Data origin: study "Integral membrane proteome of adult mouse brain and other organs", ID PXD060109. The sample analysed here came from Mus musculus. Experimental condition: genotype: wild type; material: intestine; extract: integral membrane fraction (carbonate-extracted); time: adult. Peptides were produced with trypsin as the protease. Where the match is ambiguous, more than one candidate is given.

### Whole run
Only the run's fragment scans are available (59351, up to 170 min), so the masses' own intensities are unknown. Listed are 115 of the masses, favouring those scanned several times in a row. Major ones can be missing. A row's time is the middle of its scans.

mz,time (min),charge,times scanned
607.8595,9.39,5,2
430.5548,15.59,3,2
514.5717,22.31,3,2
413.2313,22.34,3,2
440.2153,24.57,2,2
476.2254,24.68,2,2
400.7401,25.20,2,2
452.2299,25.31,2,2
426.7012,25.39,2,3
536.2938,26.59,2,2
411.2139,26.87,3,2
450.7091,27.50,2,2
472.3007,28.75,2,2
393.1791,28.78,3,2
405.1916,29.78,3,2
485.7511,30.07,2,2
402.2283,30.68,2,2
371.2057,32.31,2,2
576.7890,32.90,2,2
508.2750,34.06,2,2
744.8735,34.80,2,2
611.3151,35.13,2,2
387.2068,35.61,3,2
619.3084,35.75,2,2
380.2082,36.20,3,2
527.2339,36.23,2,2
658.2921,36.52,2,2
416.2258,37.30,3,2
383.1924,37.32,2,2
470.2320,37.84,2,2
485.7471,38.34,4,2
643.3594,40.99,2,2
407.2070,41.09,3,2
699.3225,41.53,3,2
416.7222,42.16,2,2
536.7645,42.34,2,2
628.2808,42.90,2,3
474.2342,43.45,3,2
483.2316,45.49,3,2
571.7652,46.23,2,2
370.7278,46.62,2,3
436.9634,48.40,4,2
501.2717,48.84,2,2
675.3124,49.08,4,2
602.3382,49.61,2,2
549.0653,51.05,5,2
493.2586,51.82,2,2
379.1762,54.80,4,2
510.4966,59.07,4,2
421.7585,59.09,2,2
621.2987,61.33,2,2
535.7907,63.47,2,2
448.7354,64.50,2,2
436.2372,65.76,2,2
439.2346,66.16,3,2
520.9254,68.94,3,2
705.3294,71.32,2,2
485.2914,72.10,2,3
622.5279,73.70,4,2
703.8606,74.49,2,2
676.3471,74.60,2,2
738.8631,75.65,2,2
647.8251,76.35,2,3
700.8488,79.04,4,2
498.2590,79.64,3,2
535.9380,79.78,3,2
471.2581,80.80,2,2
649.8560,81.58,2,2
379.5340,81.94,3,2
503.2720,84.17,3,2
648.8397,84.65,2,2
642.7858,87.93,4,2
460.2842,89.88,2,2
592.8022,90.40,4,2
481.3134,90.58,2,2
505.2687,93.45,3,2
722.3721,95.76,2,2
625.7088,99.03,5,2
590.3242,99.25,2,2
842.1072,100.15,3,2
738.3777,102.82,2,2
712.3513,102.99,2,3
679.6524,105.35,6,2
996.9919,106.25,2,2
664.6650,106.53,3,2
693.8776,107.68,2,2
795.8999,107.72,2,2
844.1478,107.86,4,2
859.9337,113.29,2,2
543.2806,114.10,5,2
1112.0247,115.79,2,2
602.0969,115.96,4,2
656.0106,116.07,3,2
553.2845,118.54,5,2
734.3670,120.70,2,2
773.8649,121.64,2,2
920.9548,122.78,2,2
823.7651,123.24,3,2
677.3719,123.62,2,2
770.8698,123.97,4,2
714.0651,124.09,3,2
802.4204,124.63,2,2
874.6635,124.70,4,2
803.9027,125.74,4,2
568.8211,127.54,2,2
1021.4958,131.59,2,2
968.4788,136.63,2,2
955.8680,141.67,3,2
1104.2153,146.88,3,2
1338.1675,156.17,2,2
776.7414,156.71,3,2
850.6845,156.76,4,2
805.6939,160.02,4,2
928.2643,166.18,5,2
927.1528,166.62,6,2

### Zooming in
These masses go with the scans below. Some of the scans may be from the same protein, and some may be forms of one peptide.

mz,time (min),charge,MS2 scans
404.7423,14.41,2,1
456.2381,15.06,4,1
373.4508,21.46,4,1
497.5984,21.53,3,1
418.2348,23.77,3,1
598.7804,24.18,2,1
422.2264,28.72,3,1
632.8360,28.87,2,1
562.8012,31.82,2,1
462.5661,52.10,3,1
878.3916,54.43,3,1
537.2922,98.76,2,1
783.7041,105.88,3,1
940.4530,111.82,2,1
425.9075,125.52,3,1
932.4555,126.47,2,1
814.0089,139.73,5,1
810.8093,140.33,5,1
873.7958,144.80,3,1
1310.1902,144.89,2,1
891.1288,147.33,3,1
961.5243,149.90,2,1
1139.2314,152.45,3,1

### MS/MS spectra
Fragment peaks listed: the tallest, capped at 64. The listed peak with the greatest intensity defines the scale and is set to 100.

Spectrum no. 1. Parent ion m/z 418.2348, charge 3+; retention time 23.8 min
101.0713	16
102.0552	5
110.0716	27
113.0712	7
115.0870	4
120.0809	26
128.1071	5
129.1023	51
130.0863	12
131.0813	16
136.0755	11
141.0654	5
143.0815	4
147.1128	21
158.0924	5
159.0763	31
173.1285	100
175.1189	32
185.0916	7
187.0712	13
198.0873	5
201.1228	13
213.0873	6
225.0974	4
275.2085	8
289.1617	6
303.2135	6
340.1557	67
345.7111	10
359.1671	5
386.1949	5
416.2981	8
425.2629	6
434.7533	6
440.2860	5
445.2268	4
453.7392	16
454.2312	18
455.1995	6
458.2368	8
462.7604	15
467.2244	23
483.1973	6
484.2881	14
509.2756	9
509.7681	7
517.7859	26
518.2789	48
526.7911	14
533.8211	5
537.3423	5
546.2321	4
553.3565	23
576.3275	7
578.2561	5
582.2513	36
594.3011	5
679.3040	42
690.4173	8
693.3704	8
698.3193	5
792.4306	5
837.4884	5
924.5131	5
Potential peptides: {"TVQSFHHLRK": 0.99}
Peak identities: 147.1128 -> y1+ | 303.2135 -> y2+ | 416.2981 -> y3+ | 553.3565 -> y4+ | 690.4173 -> y5+ | 345.7111 -> y5++ | 837.4884 -> y6+ | 924.5131 -> y7+ | 462.7604 -> y7++ | 526.7911 -> y8++ | 576.3275 -> y9++ | 201.1228 -> b2+ | 129.1023 -> y1-H2O+ | 130.0863 -> y1-NH3+ | 517.7859 -> y8-H2O++ | 518.2789 -> y8-NH3++ | 173.1285 -> a2+ | 101.0713 -> imm(Q) | 110.0716 -> imm(H) | 120.0809 -> imm(F)

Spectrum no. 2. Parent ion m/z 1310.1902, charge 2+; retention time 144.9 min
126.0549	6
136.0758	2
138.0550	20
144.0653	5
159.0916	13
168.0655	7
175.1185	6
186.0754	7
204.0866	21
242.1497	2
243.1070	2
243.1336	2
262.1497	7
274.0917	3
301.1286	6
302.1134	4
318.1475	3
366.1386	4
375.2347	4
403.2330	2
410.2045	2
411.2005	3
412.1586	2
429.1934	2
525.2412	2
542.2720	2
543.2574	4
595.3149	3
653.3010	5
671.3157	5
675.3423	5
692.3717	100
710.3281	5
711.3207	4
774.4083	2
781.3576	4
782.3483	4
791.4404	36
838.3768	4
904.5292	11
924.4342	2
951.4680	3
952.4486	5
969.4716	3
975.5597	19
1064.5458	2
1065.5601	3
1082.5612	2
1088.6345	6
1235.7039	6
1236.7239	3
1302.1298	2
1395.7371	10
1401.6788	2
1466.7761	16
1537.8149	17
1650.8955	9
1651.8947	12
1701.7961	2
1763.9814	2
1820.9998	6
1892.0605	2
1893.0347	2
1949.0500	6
Potential peptides: {"ELWNQGAGLLAAC[Carbamidomethyl]FIAIVPGYISR": 0.99}
Peak identities: 175.1185 -> y1+ | 262.1497 -> y2+ | 375.2347 -> y3+ | 595.3149 -> y5+ | 692.3717 -> y6+ | 791.4404 -> y7+ | 904.5292 -> y8+ | 975.5597 -> y9+ | 1088.6345 -> y10+ | 1235.7039 -> y11+ | 1395.7371 -> y12+ | 1466.7761 -> y13+ | 1537.8149 -> y14+ | 1650.8955 -> y15+ | 1763.9814 -> y16+ | 1820.9998 -> y17+ | 1892.0605 -> y18+ | 1949.0500 -> y19+ | 243.1336 -> b2+ | 543.2574 -> b4+ | 671.3157 -> b5+ | 969.4716 -> b9+ | 1082.5612 -> b10+ | 675.3423 -> y6-NH3+ | 774.4083 -> y7-NH3+ | 411.2005 -> b3-H2O+ | 525.2412 -> b4-H2O+ | 653.3010 -> b5-H2O+ | 710.3281 -> b6-H2O+ | 781.3576 -> b7-H2O+ | 782.3483 -> b7-NH3+ | 838.3768 -> b8-H2O+ | 951.4680 -> b9-H2O+ | 952.4486 -> b9-NH3+ | 1064.5458 -> b10-H2O+ | 242.1497 -> int AGL | 243.1070 -> int NQ | 301.1286 -> int WN | 542.2720 -> int LWNQ | 136.0758 -> imm(Y) | 159.0916 -> imm(W) | 1651.8947 -> y15+ isotope

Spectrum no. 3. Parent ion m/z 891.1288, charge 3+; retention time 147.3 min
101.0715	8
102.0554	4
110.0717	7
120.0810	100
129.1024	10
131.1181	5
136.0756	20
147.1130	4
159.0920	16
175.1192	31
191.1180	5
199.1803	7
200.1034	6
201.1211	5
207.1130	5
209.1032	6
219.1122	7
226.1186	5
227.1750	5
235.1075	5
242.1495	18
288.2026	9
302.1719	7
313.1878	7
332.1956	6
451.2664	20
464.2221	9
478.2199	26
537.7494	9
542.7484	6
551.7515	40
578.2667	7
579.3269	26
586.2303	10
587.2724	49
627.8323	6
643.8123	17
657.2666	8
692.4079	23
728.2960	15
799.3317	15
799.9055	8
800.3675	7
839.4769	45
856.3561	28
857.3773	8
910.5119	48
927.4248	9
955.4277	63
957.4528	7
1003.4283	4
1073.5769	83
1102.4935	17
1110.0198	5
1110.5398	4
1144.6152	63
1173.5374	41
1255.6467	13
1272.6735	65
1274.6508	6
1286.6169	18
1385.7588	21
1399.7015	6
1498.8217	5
Potential peptides: {"TSEHMAAAGVFALLQAYAFLQYLR": 0.99}
Peak identities: 175.1192 -> y1+ | 288.2026 -> y2+ | 451.2664 -> y3+ | 579.3269 -> y4+ | 692.4079 -> y5+ | 839.4769 -> y6+ | 910.5119 -> y7+ | 1073.5769 -> y8+ | 1144.6152 -> y9+ | 1272.6735 -> y10+ | 1385.7588 -> y11+ | 586.2303 -> b5+ | 657.2666 -> b6+ | 728.2960 -> b7+ | 799.3317 -> b8+ | 856.3561 -> b9+ | 955.4277 -> b10+ | 478.2199 -> b10++ | 1102.4935 -> b11+ | 551.7515 -> b11++ | 1173.5374 -> b12+ | 587.2724 -> b12++ | 1286.6169 -> b13+ | 643.8123 -> b13++ | 1399.7015 -> b14+ | 799.9055 -> b16++ | 1255.6467 -> y10-NH3+ | 542.7484 -> b11-H2O++ | 578.2667 -> b12-H2O++ | 191.1180 -> int FA-CO | 199.1803 -> int LL-CO | 200.1034 -> int QA | 207.1130 -> int AY-CO | 219.1122 -> int FA | 227.1750 -> int LL | 235.1075 -> int AY | 242.1495 -> int LQ | 313.1878 -> int LQA | 332.1956 -> int FAL | 101.0715 -> imm(Q) | 102.0554 -> imm(E) | 110.0717 -> imm(H) | 120.0810 -> imm(F) | 136.0756 -> imm(Y)

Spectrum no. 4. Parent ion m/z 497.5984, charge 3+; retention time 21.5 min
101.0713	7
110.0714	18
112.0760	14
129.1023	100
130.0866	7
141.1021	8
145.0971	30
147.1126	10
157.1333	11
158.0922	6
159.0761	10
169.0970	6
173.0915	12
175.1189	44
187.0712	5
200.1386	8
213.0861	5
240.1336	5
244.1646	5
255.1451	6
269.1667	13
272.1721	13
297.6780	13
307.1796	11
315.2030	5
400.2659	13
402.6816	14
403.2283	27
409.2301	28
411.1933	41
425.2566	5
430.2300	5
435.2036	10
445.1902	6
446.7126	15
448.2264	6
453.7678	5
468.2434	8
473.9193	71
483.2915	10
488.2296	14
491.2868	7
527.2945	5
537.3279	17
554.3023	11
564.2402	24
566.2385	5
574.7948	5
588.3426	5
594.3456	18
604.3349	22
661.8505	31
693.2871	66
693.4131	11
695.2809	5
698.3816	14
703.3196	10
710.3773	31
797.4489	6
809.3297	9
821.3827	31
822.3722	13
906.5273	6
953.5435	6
Potential peptides: {"APDNRETLGHKPR": 0.99}
Peak identities: 175.1189 -> y1+ | 272.1721 -> y2+ | 400.2659 -> y3+ | 537.3279 -> y4+ | 269.1667 -> y4++ | 594.3456 -> y5+ | 297.6780 -> y5++ | 604.3349 -> y10++ | 403.2283 -> y10+++ | 661.8505 -> y11++ | 710.3773 -> y12++ | 473.9193 -> y12+++ | 169.0970 -> b2+ | 158.0922 -> y1-NH3+ | 255.1451 -> y2-NH3+ | 141.1021 -> a2+ | 110.0714 -> imm(H)

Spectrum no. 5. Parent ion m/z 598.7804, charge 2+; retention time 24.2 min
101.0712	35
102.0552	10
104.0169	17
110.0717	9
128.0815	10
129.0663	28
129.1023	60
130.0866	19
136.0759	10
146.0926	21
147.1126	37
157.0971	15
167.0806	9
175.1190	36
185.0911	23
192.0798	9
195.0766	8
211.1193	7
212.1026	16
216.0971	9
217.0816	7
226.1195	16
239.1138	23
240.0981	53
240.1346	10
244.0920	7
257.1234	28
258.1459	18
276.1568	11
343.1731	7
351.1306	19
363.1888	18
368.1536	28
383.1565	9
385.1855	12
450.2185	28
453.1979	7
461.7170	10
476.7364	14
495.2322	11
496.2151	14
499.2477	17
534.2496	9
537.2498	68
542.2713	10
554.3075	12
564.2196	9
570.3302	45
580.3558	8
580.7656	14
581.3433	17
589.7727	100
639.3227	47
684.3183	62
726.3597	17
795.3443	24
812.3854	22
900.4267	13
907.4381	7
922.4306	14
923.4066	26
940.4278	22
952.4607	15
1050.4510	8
Potential peptides: {"QQQQFSSSEK": 0.99}
Peak identities: 147.1126 -> y1+ | 276.1568 -> y2+ | 363.1888 -> y3+ | 450.2185 -> y4+ | 537.2498 -> y5+ | 684.3183 -> y6+ | 812.3854 -> y7+ | 940.4278 -> y8+ | 257.1234 -> b2+ | 385.1855 -> b3+ | 1050.4510 -> b9+ | 129.1023 -> y1-H2O+ | 130.0866 -> y1-NH3+ | 258.1459 -> y2-H2O+ | 795.3443 -> y7-NH3+ | 922.4306 -> y8-H2O+ | 923.4066 -> y8-NH3+ | 461.7170 -> y8-H2O++ | 239.1138 -> b2-H2O+ | 240.0981 -> b2-NH3+ | 368.1536 -> b3-NH3+ | 495.2322 -> b4-H2O+ | 496.2151 -> b4-NH3+ | 101.0712 -> a1+ | 589.7727 -> prec-H2O++ | 217.0816 -> int SE | 102.0552 -> imm(E)

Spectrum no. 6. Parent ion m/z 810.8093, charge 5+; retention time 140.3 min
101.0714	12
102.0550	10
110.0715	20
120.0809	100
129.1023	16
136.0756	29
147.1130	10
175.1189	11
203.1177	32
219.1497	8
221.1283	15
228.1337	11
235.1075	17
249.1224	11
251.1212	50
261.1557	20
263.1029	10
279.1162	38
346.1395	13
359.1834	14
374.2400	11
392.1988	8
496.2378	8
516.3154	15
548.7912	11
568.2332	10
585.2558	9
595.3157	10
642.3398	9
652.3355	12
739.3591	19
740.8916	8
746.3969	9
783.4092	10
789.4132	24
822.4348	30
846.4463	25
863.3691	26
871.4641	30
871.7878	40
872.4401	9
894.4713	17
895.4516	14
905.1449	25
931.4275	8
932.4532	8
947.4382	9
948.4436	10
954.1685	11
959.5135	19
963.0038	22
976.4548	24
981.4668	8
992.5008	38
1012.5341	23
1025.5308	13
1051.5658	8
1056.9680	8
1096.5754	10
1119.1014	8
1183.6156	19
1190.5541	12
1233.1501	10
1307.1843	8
Potential peptides: {"FMIGNGENLVDFTFVENVVHGHILAAEHLSQDAALGGK": 0.99}
Peak identities: 147.1130 -> y1+ | 261.1557 -> y3+ | 374.2400 -> y4+ | 516.3154 -> y6+ | 959.5135 -> y10+ | 1096.5754 -> y11+ | 548.7912 -> y11++ | 740.8916 -> y15++ | 894.4713 -> y18++ | 963.0038 -> y19++ | 642.3398 -> y19+++ | 1012.5341 -> y20++ | 1119.1014 -> y22++ | 746.3969 -> y22+++ | 1183.6156 -> y23++ | 789.4132 -> y23+++ | 1233.1501 -> y24++ | 822.4348 -> y24+++ | 871.4641 -> y25+++ | 905.1449 -> y26+++ | 954.1685 -> y27+++ | 992.5008 -> y28+++ | 1025.5308 -> y29+++ | 279.1162 -> b2+ | 392.1988 -> b3+ | 863.3691 -> b8+ | 976.4548 -> b9+ | 1190.5541 -> b11+ | 129.1023 -> y1-H2O+ | 251.1212 -> a2+ | 221.1283 -> int FT-CO | 228.1337 -> int NL | 235.1075 -> int DF-CO | 249.1224 -> int FT | 263.1029 -> int DF | 101.0714 -> imm(Q) | 102.0550 -> imm(E) | 110.0715 -> imm(H) | 120.0809 -> imm(F)

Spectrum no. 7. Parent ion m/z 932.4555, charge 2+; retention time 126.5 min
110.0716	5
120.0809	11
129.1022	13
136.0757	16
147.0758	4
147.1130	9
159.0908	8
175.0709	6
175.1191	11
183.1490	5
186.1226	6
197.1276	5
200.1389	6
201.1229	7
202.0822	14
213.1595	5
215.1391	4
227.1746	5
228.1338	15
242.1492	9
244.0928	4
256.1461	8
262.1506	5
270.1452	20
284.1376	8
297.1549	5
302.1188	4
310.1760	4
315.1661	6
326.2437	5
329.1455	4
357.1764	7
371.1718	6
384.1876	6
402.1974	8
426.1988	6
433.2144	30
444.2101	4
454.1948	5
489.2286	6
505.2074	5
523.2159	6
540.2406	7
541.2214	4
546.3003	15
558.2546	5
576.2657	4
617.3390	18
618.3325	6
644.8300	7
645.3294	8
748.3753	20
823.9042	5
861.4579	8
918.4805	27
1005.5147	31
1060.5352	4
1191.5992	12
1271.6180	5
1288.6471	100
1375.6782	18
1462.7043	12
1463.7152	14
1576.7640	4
Potential peptides: {"SSLNSSPWSGLMALGNSR": 0.99}
Peak identities: 175.1191 -> y1+ | 262.1506 -> y2+ | 433.2144 -> y4+ | 546.3003 -> y5+ | 617.3390 -> y6+ | 748.3753 -> y7+ | 861.4579 -> y8+ | 918.4805 -> y9+ | 1005.5147 -> y10+ | 1191.5992 -> y11+ | 1288.6471 -> y12+ | 644.8300 -> y12++ | 1375.6782 -> y13+ | 1462.7043 -> y14+ | 1576.7640 -> y15+ | 175.0709 -> b2+ | 402.1974 -> b4+ | 489.2286 -> b5+ | 576.2657 -> b6+ | 1271.6180 -> y12-NH3+ | 270.1452 -> b3-H2O+ | 384.1876 -> b4-H2O+ | 558.2546 -> b6-H2O+ | 147.0758 -> a2+ | 200.1389 -> int LN-CO | 201.1229 -> int SL | 202.0822 -> int NS | 228.1338 -> int LN | 242.1492 -> int ALG | 256.1461 -> int PW-CO | 284.1376 -> int PW | 297.1549 -> int SLN-H2O | 315.1661 -> int SLN | 371.1718 -> int SPW | 159.0908 -> imm(W) | 645.3294 -> y12++ isotope | 1463.7152 -> y14+ isotope

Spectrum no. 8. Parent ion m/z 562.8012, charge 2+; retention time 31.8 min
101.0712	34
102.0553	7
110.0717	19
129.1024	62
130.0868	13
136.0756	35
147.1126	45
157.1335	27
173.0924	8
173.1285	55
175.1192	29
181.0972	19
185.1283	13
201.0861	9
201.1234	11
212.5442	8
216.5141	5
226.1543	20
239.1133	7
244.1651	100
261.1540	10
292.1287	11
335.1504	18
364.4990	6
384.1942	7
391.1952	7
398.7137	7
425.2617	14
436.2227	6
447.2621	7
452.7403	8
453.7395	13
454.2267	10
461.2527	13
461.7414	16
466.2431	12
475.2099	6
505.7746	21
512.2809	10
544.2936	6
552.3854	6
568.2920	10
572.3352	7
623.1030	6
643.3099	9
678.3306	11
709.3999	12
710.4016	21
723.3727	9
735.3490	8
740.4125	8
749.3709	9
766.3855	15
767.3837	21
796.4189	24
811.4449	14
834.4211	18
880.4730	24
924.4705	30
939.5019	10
Relative to scan 1, this peptide measures about 128.09 Da lighter. The peaks in common include scan 1's b2+. Shifted by that mass, divided by the ion's charge: scan 1's y2+ to 175.1192 (y1+ here), y4+ to 425.2617 (y3+ here), y6+ to 709.3999 (y5+ here), y7+ to 796.4189 (y6+ here), y7++ to 398.7137 (y6++ here).
Potential peptides: {"TVQSFHHLR": 0.99}
Peak identities: 175.1192 -> y1+ | 425.2617 -> y3+ | 709.3999 -> y5+ | 796.4189 -> y6+ | 398.7137 -> y6++ | 924.4705 -> y7+ | 512.2809 -> y8++ | 201.1234 -> b2+ | 453.7395 -> y7-H2O++ | 454.2267 -> y7-NH3++ | 173.1285 -> a2+ | 101.0712 -> imm(Q) | 110.0717 -> imm(H)

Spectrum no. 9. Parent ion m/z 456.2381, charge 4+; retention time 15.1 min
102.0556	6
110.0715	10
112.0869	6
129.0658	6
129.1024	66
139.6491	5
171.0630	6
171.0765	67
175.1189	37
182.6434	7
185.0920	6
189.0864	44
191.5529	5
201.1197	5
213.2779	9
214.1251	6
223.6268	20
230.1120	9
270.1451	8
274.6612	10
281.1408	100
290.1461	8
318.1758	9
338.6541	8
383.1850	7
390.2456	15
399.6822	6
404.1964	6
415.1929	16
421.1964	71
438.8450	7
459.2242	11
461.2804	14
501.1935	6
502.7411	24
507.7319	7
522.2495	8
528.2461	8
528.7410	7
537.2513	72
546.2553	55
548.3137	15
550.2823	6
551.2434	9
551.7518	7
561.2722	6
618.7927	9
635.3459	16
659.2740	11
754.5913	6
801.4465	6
Potential peptides: {"KTEVKPSSN[Deamidated]GSASSASKR": 0.90}
Peak identities: 175.1189 -> y1+ | 390.2456 -> y3+ | 461.2804 -> y4+ | 548.3137 -> y5+ | 274.6612 -> y5++ | 635.3459 -> y6+ | 318.1758 -> y6++ | 618.7927 -> y13++ | 102.0556 -> imm(E) | 112.0869 -> imm(R-NH3)

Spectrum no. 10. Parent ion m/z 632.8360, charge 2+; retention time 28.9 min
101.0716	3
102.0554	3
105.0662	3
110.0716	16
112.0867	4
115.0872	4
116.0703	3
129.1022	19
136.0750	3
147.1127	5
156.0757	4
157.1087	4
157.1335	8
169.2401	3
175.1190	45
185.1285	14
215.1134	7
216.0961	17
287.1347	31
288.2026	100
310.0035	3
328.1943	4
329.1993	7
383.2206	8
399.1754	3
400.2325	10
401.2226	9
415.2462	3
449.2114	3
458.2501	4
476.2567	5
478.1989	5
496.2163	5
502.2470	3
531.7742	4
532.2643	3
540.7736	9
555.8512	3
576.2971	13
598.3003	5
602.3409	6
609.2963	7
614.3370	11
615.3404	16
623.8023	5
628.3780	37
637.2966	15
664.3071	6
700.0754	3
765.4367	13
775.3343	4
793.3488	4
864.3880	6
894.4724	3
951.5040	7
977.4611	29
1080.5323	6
Potential peptides: {"IAEGEHPKDIR": 0.99}
Peak identities: 175.1190 -> y1+ | 288.2026 -> y2+ | 628.3780 -> y5+ | 765.4367 -> y6+ | 383.2206 -> y6++ | 894.4724 -> y7+ | 951.5040 -> y8+ | 476.2567 -> y8++ | 1080.5323 -> y9+ | 540.7736 -> y9++ | 576.2971 -> y10++ | 185.1285 -> b2+ | 637.2966 -> b6+ | 977.4611 -> b9+ | 157.1087 -> y1-H2O+ | 531.7742 -> y9-H2O++ | 532.2643 -> y9-NH3++ | 157.1335 -> a2+ | 609.2963 -> a6+ | 102.0554 -> imm(E) | 110.0716 -> imm(H) | 112.0867 -> imm(R-NH3)

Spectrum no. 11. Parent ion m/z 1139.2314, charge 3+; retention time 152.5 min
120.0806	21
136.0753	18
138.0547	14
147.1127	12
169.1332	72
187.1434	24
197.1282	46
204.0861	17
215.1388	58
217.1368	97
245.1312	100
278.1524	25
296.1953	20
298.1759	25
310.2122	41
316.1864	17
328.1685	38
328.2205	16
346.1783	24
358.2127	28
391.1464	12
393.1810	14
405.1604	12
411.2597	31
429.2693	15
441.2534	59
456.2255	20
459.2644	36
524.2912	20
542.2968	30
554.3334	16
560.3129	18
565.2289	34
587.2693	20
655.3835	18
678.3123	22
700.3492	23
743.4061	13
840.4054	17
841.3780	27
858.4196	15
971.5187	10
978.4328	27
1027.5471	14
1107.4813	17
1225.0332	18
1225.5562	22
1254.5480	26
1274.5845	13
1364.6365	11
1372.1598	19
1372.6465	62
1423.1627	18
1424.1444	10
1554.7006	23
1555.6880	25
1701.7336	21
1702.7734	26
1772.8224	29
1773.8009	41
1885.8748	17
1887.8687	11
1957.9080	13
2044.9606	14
Potential peptides: {"LMLTLTPVVC[Carbamidomethyl]MLSAIAFSNVFEHYLGDDMK": 0.99}
Peak identities: 147.1127 -> y1+ | 278.1524 -> y2+ | 393.1810 -> y3+ | 565.2289 -> y5+ | 678.3123 -> y6+ | 841.3780 -> y7+ | 978.4328 -> y8+ | 1107.4813 -> y9+ | 1254.5480 -> y10+ | 1554.7006 -> y13+ | 1701.7336 -> y14+ | 1772.8224 -> y15+ | 1885.8748 -> y16+ | 1372.1598 -> y24++ | 245.1312 -> b2+ | 358.2127 -> b3+ | 459.2644 -> b4+ | 441.2534 -> b4-H2O+ | 554.3334 -> b5-H2O+ | 655.3835 -> b6-H2O+ | 217.1368 -> a2+ | 169.1332 -> int PV-CO | 187.1434 -> int LT-CO | 197.1282 -> int PV | 215.1388 -> int LT | 296.1953 -> int PVV | 298.1759 -> int TPV | 310.2122 -> int LTL-H2O | 316.1864 -> int TLT | 328.1685 -> int MLT-H2O | 328.2205 -> int LTL | 346.1783 -> int MLT | 391.1464 -> int VC[Carbamidomethyl]M | 405.1604 -> int C[Carbamidomethyl]ML | 411.2597 -> int LTPV | 429.2693 -> int LTLT | 456.2255 -> int PVVC[Carbamidomethyl] | 587.2693 -> int PVVC[Carbamidomethyl]M | 700.3492 -> int PVVC[Carbamidomethyl]ML | 120.0806 -> imm(F) | 136.0753 -> imm(Y)

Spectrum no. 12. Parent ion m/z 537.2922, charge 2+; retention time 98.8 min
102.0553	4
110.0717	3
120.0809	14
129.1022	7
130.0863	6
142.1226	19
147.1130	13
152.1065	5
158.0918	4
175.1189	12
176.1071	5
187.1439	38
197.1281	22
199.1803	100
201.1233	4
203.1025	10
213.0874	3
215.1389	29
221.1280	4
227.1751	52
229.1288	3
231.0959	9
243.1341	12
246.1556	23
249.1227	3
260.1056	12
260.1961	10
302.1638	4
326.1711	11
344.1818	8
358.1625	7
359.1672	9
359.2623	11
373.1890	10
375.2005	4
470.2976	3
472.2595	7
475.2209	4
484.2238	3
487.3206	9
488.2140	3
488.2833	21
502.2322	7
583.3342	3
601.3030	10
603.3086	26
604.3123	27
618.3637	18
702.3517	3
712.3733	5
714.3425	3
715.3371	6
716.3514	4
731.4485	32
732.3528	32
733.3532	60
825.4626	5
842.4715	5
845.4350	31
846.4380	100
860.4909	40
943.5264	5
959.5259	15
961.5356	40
Potential peptides: {"FTIEWHLK": 0.90}
Peak identities: 147.1130 -> y1+ | 260.1961 -> y2+ | 583.3342 -> y4+ | 712.3733 -> y5+ | 825.4626 -> y6+ | 249.1227 -> b2+ | 129.1022 -> y1-H2O+ | 130.0863 -> y1-NH3+ | 221.1280 -> a2+ | 102.0553 -> imm(E) | 110.0717 -> imm(H) | 120.0809 -> imm(F)
Further peaks fit a co-eluting peptide: LLIEDLEAR (2+), giving 175.1189 -> y1+ | 227.1751 -> b2+ | 246.1556 -> y2+ | 375.2005 -> y3+ | 488.2833 -> y4+ | 603.3086 -> y5+ | 732.3528 -> y6+ | 845.4350 -> y7+

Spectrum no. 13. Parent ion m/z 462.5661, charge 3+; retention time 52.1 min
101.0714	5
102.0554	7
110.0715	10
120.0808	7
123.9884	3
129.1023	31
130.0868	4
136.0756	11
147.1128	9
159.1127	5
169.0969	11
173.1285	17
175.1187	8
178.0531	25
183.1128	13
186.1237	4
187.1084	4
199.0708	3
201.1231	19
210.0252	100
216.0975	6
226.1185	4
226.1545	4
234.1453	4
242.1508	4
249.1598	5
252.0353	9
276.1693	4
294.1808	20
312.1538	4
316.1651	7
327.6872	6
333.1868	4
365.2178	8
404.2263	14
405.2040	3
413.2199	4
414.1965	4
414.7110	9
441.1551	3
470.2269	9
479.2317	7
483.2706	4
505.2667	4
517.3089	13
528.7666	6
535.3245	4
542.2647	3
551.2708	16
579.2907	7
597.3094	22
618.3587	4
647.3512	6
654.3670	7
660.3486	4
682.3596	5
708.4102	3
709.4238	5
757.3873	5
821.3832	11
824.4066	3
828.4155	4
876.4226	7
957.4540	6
Potential peptides: {"EVTVEC[Propionamide]HIAGTR": 0.90}
Peak identities: 175.1187 -> y1+ | 276.1693 -> y2+ | 333.1868 -> y3+ | 404.2263 -> y4+ | 517.3089 -> y5+ | 654.3670 -> y6+ | 327.6872 -> y6++ | 828.4155 -> y7+ | 414.7110 -> y7++ | 957.4540 -> y8+ | 479.2317 -> y8++ | 528.7666 -> y9++ | 579.2907 -> y10++ | 316.1651 -> y3-NH3+ | 470.2269 -> y8-H2O++ | 312.1538 -> b3-H2O+ | 102.0554 -> a1+ | 201.1231 -> a2+ | 242.1508 -> int IAG | 441.1551 -> int EC[Propionamide]H | 110.0715 -> imm(H)

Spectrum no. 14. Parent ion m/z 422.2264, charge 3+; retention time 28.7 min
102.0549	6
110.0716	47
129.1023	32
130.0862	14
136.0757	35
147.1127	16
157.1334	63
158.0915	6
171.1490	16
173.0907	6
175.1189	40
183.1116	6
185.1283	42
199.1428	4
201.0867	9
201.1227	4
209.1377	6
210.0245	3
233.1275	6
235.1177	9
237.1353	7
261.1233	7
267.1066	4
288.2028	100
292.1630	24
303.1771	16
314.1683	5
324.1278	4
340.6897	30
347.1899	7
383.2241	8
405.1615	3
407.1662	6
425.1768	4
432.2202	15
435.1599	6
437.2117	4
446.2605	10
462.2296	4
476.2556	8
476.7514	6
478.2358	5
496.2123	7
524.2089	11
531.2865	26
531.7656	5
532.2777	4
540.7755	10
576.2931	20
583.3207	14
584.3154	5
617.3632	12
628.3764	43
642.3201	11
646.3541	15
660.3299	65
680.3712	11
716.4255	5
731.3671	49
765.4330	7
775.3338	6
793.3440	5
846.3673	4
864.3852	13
The same neutral mass as scan 10, at another charge and at about the same time. The peaks in common include scan 10's y1+, y2+, y5+, y6+, y6++, y8++, y9++ and y10++.
Potential peptides: {"IAEGEHPKDIR": 0.99}
Peak identities: 175.1189 -> y1+ | 288.2028 -> y2+ | 628.3764 -> y5+ | 765.4330 -> y6+ | 383.2241 -> y6++ | 476.2556 -> y8++ | 540.7755 -> y9++ | 576.2931 -> y10++ | 185.1283 -> b2+ | 314.1683 -> b3+ | 158.0915 -> y1-NH3+ | 531.7656 -> y9-H2O++ | 157.1334 -> a2+ | 173.0907 -> int AE-CO | 201.0867 -> int AE | 235.1177 -> int HP | 267.1066 -> int EH | 324.1278 -> int GEH | 102.0549 -> imm(E) | 110.0716 -> imm(H)

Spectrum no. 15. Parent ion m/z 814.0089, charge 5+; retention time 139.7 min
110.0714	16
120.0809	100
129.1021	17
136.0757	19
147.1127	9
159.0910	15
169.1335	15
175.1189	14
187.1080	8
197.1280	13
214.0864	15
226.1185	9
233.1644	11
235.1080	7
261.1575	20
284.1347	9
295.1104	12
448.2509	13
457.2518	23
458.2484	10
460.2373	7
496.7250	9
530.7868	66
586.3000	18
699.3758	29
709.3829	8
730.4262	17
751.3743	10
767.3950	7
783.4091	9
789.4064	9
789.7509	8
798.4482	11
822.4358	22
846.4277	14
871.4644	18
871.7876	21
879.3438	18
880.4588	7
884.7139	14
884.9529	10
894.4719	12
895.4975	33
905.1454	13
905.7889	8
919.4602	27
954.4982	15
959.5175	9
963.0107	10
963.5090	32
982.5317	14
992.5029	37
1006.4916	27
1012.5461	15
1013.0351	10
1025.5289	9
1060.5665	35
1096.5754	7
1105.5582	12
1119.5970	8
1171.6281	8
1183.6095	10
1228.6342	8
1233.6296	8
Against scan 6, this peptide measures about 16.00 Da heavier. Shared peaks include scan 6's y20++, y23++, y23+++, y24+++, y25+++, y26+++, y28+++ and y29+++. Shifted by that mass: scan 6's b2+ to 295.1104.
Potential peptides: {"FM[Oxidation]IGNGENLVDFTFVENVVHGHILAAEHLSQDAALGGK": 0.90}
Peak identities: 147.1127 -> y1+ | 261.1575 -> y3+ | 846.4277 -> y9+ | 959.5175 -> y10+ | 1096.5754 -> y11+ | 894.4719 -> y18++ | 963.0107 -> y19++ | 1012.5461 -> y20++ | 1183.6095 -> y23++ | 789.4064 -> y23+++ | 822.4358 -> y24+++ | 871.4644 -> y25+++ | 905.1454 -> y26+++ | 992.5029 -> y28+++ | 1025.5289 -> y29+++ | 295.1104 -> b2+ | 129.1021 -> y1-H2O+ | 187.1080 -> y2-NH3+ | 954.4982 -> y19-NH3++ | 110.0714 -> imm(H) | 120.0809 -> imm(F)
Further peaks fit a co-eluting peptide: LRPLSYPQTDVFLIC[Carbamidomethyl]FSLVSPASFENVR (4+), giving 175.1189 -> y1+ | 730.4262 -> b6+ | 751.3743 -> y6+ | 919.4602 -> y8+ | 1006.4916 -> y9+ | 1105.5582 -> y10+

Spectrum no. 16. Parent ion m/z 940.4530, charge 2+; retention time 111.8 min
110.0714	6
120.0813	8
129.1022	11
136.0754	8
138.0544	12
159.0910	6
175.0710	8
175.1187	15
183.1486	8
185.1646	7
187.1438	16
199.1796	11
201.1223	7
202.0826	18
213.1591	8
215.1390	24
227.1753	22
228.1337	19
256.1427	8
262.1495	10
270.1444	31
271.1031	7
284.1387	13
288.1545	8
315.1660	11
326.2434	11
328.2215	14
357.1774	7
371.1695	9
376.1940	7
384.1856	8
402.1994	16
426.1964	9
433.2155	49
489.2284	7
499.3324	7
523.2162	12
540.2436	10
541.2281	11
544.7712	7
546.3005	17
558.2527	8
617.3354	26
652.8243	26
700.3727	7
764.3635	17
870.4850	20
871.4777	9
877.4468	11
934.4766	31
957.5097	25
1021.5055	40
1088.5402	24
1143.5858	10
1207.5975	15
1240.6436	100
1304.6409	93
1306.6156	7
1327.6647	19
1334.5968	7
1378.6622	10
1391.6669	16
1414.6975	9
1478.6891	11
Against scan 7, the neutral mass is about 15.99 Da heavier. The peaks in common include scan 7's b2+, b4+, b5+, y1+, y2+, y4+, y5+ and y6+. Moved by the same mass: scan 7's y7+ to 764.3635, y8+ to 877.4468, y9+ to 934.4766, y10+ to 1021.5055, y11+ to 1207.5975.
Potential peptides: {"SSLNSSPWSGLM[Oxidation]ALGNSR": 0.99}
Peak identities: 175.1187 -> y1+ | 262.1495 -> y2+ | 376.1940 -> y3+ | 433.2155 -> y4+ | 546.3005 -> y5+ | 617.3354 -> y6+ | 764.3635 -> y7+ | 877.4468 -> y8+ | 934.4766 -> y9+ | 1021.5055 -> y10+ | 1207.5975 -> y11+ | 1304.6409 -> y12+ | 652.8243 -> y12++ | 1391.6669 -> y13+ | 1478.6891 -> y14+ | 175.0710 -> b2+ | 288.1545 -> b3+ | 402.1994 -> b4+ | 489.2284 -> b5+ | 1334.5968 -> b13+ | 700.3727 -> y7-CH4SO+ | 957.5097 -> y10-CH4SO+ | 1143.5858 -> y11-CH4SO+ | 1240.6436 -> y12-CH4SO+ | 1327.6647 -> y13-CH4SO+ | 1414.6975 -> y14-CH4SO+ | 270.1444 -> b3-H2O+ | 384.1856 -> b4-H2O+ | 558.2527 -> b6-H2O+ | 1306.6156 -> a13+ | 201.1223 -> int SL | 202.0826 -> int NS | 228.1337 -> int LN | 256.1427 -> int PW-CO | 284.1387 -> int PW | 315.1660 -> int SLN | 371.1695 -> int SPW | 159.0910 -> imm(W)

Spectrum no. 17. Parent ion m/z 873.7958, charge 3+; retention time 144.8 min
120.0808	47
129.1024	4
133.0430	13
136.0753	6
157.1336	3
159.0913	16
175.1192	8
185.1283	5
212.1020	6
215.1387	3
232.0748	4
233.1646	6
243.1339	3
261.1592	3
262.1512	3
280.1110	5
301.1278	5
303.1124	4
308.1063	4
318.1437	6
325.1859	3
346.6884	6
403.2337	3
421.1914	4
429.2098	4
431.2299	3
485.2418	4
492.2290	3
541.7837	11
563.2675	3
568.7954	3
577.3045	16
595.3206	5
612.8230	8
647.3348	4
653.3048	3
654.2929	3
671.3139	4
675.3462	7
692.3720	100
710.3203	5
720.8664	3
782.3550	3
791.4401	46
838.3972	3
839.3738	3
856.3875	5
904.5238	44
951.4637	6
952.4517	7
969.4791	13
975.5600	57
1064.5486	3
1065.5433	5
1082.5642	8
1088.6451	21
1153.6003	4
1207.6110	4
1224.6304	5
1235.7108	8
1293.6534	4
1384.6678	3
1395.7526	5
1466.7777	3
The same neutral mass as scan 2, in a different charge state and at about the same time. Shared peaks include that scan's y6+, y7+, y8+, y9+, y10+, y11+, y12+ and y13+.
Potential peptides: {"ELWNQGAGLLAAC[Carbamidomethyl]FIAIVPGYISR": 0.99}
Peak identities: 175.1192 -> y1+ | 262.1512 -> y2+ | 595.3206 -> y5+ | 692.3720 -> y6+ | 346.6884 -> y6++ | 791.4401 -> y7+ | 904.5238 -> y8+ | 975.5600 -> y9+ | 1088.6451 -> y10+ | 1235.7108 -> y11+ | 1395.7526 -> y12+ | 1466.7777 -> y13+ | 243.1339 -> b2+ | 429.2098 -> b3+ | 671.3139 -> b5+ | 856.3875 -> b8+ | 969.4791 -> b9+ | 1082.5642 -> b10+ | 1153.6003 -> b11+ | 1224.6304 -> b12+ | 1384.6678 -> b13+ | 577.3045 -> y5-H2O+ | 675.3462 -> y6-NH3+ | 653.3048 -> b5-H2O+ | 654.2929 -> b5-NH3+ | 710.3203 -> b6-H2O+ | 782.3550 -> b7-NH3+ | 839.3738 -> b8-NH3+ | 951.4637 -> b9-H2O+ | 952.4517 -> b9-NH3+ | 1064.5486 -> b10-H2O+ | 1065.5433 -> b10-NH3+ | 1207.6110 -> b12-NH3+ | 215.1387 -> a2+ | 157.1336 -> int LA-CO | 185.1283 -> int LA | 232.0748 -> int AC[Carbamidomethyl] | 233.1646 -> int FI-CO | 261.1592 -> int FI | 280.1110 -> int C[Carbamidomethyl]F-CO | 301.1278 -> int WN | 303.1124 -> int AAC[Carbamidomethyl] | 308.1063 -> int C[Carbamidomethyl]F | 318.1437 -> int PGY | 421.1914 -> int C[Carbamidomethyl]FI | 431.2299 -> int PGYI | 492.2290 -> int AC[Carbamidomethyl]FI | 120.0808 -> imm(F) | 133.0430 -> imm(C(cam)) | 136.0753 -> imm(Y) | 159.0913 -> imm(W)

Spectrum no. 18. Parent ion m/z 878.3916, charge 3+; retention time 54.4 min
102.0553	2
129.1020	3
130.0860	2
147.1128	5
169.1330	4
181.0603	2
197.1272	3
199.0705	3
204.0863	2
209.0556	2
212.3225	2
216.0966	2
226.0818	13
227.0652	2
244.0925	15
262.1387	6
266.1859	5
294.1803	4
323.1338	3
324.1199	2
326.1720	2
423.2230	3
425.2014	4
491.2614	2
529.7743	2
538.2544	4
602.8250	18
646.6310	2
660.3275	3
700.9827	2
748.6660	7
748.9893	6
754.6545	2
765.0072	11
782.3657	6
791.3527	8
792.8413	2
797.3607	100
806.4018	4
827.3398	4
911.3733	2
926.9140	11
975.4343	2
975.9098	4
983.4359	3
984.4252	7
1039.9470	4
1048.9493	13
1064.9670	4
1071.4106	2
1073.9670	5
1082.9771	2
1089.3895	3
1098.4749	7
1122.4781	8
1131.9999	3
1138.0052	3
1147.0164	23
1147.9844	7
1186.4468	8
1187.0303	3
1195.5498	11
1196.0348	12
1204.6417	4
Potential peptides: {"ENPPVEDSSDEDDKRNPGNLYDK": 0.99}
Peak identities: 147.1128 -> y1+ | 262.1387 -> y2+ | 425.2014 -> y3+ | 806.4018 -> y7+ | 1204.6417 -> y10+ | 602.8250 -> y10++ | 660.3275 -> y11++ | 782.3657 -> y13++ | 926.9140 -> y16++ | 984.4252 -> y17++ | 1048.9493 -> y18++ | 1098.4749 -> y19++ | 1147.0164 -> y20++ | 765.0072 -> y20+++ | 1195.5498 -> y21++ | 797.3607 -> y21+++ | 244.0925 -> b2+ | 129.1020 -> y1-H2O+ | 130.0860 -> y1-NH3+ | 529.7743 -> y9-H2O++ | 975.4343 -> y17-H2O++ | 975.9098 -> y17-NH3++ | 1138.0052 -> y20-H2O++ | 1187.0303 -> y21-NH3++ | 226.0818 -> b2-H2O+ | 227.0652 -> b2-NH3+ | 323.1338 -> b3-H2O+ | 324.1199 -> b3-NH3+ | 1039.9470 -> b19-NH3++ | 102.0553 -> a1+ | 216.0966 -> a2+ | 169.1330 -> int PV-CO | 197.1272 -> int PV | 294.1803 -> int PPV | 326.1720 -> int PVE | 423.2230 -> int PPVE

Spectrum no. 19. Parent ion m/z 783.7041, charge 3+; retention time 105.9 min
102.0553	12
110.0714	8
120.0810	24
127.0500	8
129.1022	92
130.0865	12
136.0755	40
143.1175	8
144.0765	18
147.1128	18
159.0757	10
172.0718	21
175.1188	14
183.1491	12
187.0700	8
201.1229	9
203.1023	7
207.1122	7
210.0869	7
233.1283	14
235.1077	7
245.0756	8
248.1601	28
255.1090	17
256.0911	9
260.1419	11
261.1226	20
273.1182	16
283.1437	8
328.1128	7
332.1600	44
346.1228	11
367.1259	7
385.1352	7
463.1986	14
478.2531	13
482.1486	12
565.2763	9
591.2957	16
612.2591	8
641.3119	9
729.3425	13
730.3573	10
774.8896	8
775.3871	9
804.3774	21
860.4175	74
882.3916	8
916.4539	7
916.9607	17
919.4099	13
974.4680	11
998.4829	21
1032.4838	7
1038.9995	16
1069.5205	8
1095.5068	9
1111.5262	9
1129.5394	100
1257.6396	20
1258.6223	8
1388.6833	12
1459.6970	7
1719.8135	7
Potential peptides: {"NGTEDLPYAMKPIDYYTETK": 0.99}
Peak identities: 147.1128 -> y1+ | 248.1601 -> y2+ | 478.2531 -> y4+ | 641.3119 -> y5+ | 804.3774 -> y6+ | 919.4099 -> y7+ | 1032.4838 -> y8+ | 1129.5394 -> y9+ | 565.2763 -> y9++ | 1257.6396 -> y10+ | 1388.6833 -> y11+ | 1459.6970 -> y12+ | 730.3573 -> y12++ | 1719.8135 -> y14+ | 860.4175 -> y14++ | 916.9607 -> y15++ | 974.4680 -> y16++ | 1038.9995 -> y17++ | 172.0718 -> b2+ | 273.1182 -> b3+ | 129.1022 -> y1-H2O+ | 130.0865 -> y1-NH3+ | 1111.5262 -> y9-H2O+ | 255.1090 -> b3-H2O+ | 256.0911 -> b3-NH3+ | 385.1352 -> b4-NH3+ | 612.2591 -> b6-H2O+ | 144.0765 -> a2+ | 159.0757 -> int GT | 207.1122 -> int YA-CO | 233.1283 -> int PY-CO | 235.1077 -> int YA | 245.0756 -> int ED | 260.1419 -> int MK | 261.1226 -> int PY | 328.1128 -> int TED-H2O | 332.1600 -> int PYA | 346.1228 -> int TED | 463.1986 -> int PYAM | 591.2957 -> int PYAMK | 102.0553 -> imm(E) | 136.0755 -> imm(Y)

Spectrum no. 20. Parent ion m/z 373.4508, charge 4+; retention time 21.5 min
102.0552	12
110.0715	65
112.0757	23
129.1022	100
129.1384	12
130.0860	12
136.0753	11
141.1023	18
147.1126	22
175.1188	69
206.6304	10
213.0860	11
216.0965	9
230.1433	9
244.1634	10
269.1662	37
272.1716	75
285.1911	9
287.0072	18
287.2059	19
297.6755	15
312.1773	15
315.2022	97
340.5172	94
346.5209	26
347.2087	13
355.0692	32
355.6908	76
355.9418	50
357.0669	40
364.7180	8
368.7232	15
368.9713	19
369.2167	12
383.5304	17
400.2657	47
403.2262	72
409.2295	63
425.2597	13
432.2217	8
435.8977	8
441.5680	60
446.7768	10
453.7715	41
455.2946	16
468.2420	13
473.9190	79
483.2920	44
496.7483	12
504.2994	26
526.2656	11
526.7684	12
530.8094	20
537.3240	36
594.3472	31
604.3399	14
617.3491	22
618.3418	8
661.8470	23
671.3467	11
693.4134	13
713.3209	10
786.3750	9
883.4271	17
Same neutral mass as scan 4, at another charge and at about the same time. The peaks in common include that scan's y4+, y4++, y5+, y5++, y10++, y10+++, y11++ and y12+++.
Potential peptides: {"APDNRETLGHKPR": 0.99}
Peak identities: 175.1188 -> y1+ | 272.1716 -> y2+ | 400.2657 -> y3+ | 537.3240 -> y4+ | 269.1662 -> y4++ | 594.3472 -> y5+ | 297.6755 -> y5++ | 604.3399 -> y10++ | 403.2262 -> y10+++ | 661.8470 -> y11++ | 441.5680 -> y11+++ | 473.9190 -> y12+++ | 355.6908 -> y12++++ | 141.1023 -> a2+ | 713.3209 -> int PDNRET | 102.0552 -> imm(E) | 110.0715 -> imm(H) | 355.9418 -> y12++++ isotope

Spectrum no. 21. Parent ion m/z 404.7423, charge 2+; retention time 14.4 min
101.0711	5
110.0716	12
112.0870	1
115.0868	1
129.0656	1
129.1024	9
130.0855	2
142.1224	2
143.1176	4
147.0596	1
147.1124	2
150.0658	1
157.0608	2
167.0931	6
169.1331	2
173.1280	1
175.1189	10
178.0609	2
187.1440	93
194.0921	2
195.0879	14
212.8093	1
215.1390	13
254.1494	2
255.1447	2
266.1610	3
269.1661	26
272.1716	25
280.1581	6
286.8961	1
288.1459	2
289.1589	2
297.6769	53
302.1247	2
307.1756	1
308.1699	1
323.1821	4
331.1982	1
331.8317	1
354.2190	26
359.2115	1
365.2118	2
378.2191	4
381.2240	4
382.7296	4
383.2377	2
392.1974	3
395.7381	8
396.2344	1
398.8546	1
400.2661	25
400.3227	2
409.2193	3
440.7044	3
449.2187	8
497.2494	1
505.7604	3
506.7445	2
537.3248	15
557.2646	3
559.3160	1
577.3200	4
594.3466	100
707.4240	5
Compared with scan 4, this peptide measures about 682.30 Da lighter. Shared peaks include scan 4's y1+, y2+, y3+, y5+ and y5++.
Potential peptides: {"TLGHKPR": 0.98}
Peak identities: 175.1189 -> y1+ | 272.1716 -> y2+ | 400.2661 -> y3+ | 594.3466 -> y5+ | 297.6769 -> y5++ | 707.4240 -> y6+ | 354.2190 -> y6++ | 215.1390 -> b2+ | 409.2193 -> b4+ | 255.1447 -> y2-NH3+ | 383.2377 -> y3-NH3+ | 577.3200 -> y5-NH3+ | 254.1494 -> b3-H2O+ | 187.1440 -> a2+ | 381.2240 -> a4+ | 395.7381 -> prec-H2O++ | 167.0931 -> int GH-CO | 195.0879 -> int GH | 266.1610 -> int HK | 308.1699 -> int LGH | 323.1821 -> int GHK | 110.0716 -> imm(H) | 112.0870 -> imm(R-NH3)

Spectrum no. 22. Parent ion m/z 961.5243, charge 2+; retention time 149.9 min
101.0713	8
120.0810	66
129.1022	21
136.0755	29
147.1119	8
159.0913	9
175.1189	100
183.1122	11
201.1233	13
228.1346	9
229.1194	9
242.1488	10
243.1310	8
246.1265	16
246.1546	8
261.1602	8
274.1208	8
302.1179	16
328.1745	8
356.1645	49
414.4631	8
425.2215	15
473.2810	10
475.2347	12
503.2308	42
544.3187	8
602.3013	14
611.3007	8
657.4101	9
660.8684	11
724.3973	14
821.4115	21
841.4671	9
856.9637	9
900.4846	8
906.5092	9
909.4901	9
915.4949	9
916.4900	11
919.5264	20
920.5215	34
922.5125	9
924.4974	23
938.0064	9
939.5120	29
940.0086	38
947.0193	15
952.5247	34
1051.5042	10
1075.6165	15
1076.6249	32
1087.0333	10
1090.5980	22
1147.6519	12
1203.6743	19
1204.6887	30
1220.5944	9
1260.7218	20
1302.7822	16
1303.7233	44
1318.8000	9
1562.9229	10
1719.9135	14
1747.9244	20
Potential peptides: no reliable match

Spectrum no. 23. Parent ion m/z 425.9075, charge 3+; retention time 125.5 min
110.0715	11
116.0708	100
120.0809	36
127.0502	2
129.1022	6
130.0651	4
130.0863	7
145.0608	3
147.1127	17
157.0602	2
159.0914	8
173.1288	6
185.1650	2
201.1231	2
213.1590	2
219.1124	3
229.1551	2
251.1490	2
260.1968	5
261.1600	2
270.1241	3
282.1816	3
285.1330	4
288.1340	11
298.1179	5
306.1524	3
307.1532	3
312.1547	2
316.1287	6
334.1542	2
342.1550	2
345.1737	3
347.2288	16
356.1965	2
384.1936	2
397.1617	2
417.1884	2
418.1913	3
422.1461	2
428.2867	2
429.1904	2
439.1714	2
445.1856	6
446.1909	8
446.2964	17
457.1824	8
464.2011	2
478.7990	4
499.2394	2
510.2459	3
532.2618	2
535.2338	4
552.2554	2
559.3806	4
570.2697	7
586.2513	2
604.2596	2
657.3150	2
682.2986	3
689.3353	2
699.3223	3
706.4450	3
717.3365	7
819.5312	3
Potential peptides: {"DGFHIFIVSIK": 0.99}
Peak identities: 147.1127 -> y1+ | 260.1968 -> y2+ | 347.2288 -> y3+ | 446.2964 -> y4+ | 559.3806 -> y5+ | 706.4450 -> y6+ | 819.5312 -> y7+ | 478.7990 -> y8++ | 457.1824 -> b4+ | 570.2697 -> b5+ | 717.3365 -> b6+ | 129.1022 -> y1-H2O+ | 130.0863 -> y1-NH3+ | 428.2867 -> y4-H2O+ | 439.1714 -> b4-H2O+ | 552.2554 -> b5-H2O+ | 699.3223 -> b6-H2O+ | 145.0608 -> a2+ | 429.1904 -> a4+ | 689.3353 -> a6+ | 342.1550 -> int GFH | 110.0715 -> imm(H) | 120.0809 -> imm(F)

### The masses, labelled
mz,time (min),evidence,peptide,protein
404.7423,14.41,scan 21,TLGHKPR,Stt3b
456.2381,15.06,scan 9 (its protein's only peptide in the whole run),KTEVKPSSN[Deamidated]GSASSASKR,Tmem38b (rests on one peptide)
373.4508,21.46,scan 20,APDNRETLGHKPR,Stt3b
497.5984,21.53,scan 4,APDNRETLGHKPR,Stt3b
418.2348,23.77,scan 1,TVQSFHHLRK,Nsdhl
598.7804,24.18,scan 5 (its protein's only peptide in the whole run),QQQQFSSSEK,Tmem38b (rests on one peptide)
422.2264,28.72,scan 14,IAEGEHPKDIR,Stt3b
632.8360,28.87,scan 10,IAEGEHPKDIR,Stt3b
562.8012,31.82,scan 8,TVQSFHHLR,Nsdhl
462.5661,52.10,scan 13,EVTVEC[Propionamide]HIAGTR,Atp1b3
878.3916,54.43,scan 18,ENPPVEDSSDEDDKRNPGNLYDK,Stt3b
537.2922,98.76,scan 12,FTIEWHLK,Tmem87b
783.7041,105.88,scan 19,NGTEDLPYAMKPIDYYTETK,Nsdhl
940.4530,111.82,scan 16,SSLNSSPWSGLM[Oxidation]ALGNSR,Stt3b
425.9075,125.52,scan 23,DGFHIFIVSIK,Tmem87b
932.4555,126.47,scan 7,SSLNSSPWSGLMALGNSR,Stt3b
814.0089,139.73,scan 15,FM[Oxidation]IGNGENLVDFTFVENVVHGHILAAEHLSQDAALGGK,Nsdhl
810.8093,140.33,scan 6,FMIGNGENLVDFTFVENVVHGHILAAEHLSQDAALGGK,Nsdhl
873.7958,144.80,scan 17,ELWNQGAGLLAAC[Carbamidomethyl]FIAIVPGYISR,Stt3b
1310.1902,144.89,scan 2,ELWNQGAGLLAAC[Carbamidomethyl]FIAIVPGYISR,Stt3b
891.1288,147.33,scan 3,TSEHMAAAGVFALLQAYAFLQYLR,Stt3b
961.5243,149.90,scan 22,no label,-
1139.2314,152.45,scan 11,LMLTLTPVVC[Carbamidomethyl]MLSAIAFSNVFEHYLGDDMK,Stt3b

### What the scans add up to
- Scans 1, 6, 8, 15 and 19: 4 peptides of Sterol-4-alpha-carboxylate 3-dehydrogenase, decarboxylating (Nsdhl, Q9R1J0). These scans cover residues 146-165, 215-252 and 351-360 of its 362 residues.
- Scans 2, 3, 4, 7, 10, 11, 14, 16, 17, 18, 20 and 21: 8 peptides of Dolichyl-diphosphooligosaccharide--protein glycosyltransferase subunit STT3B (Stt3b, Q3TDQ1). These scans cover residues 13-30, 188-211, 315-338, 457-486, 488-510, 678-688 and 771-783 of its 823 residues.
- Scans 5 and 9: 2 peptides of Trimeric intracellular cation channel type B (Tmem38b, Q9DAV9). These scans cover residues 249-276 of its 292 residues.
- Scans 12 and 23: 2 peptides of Transmembrane protein 87B (Tmem87b, Q8BKU8). These scans cover residues 87-94 and 177-187 of its 555 residues.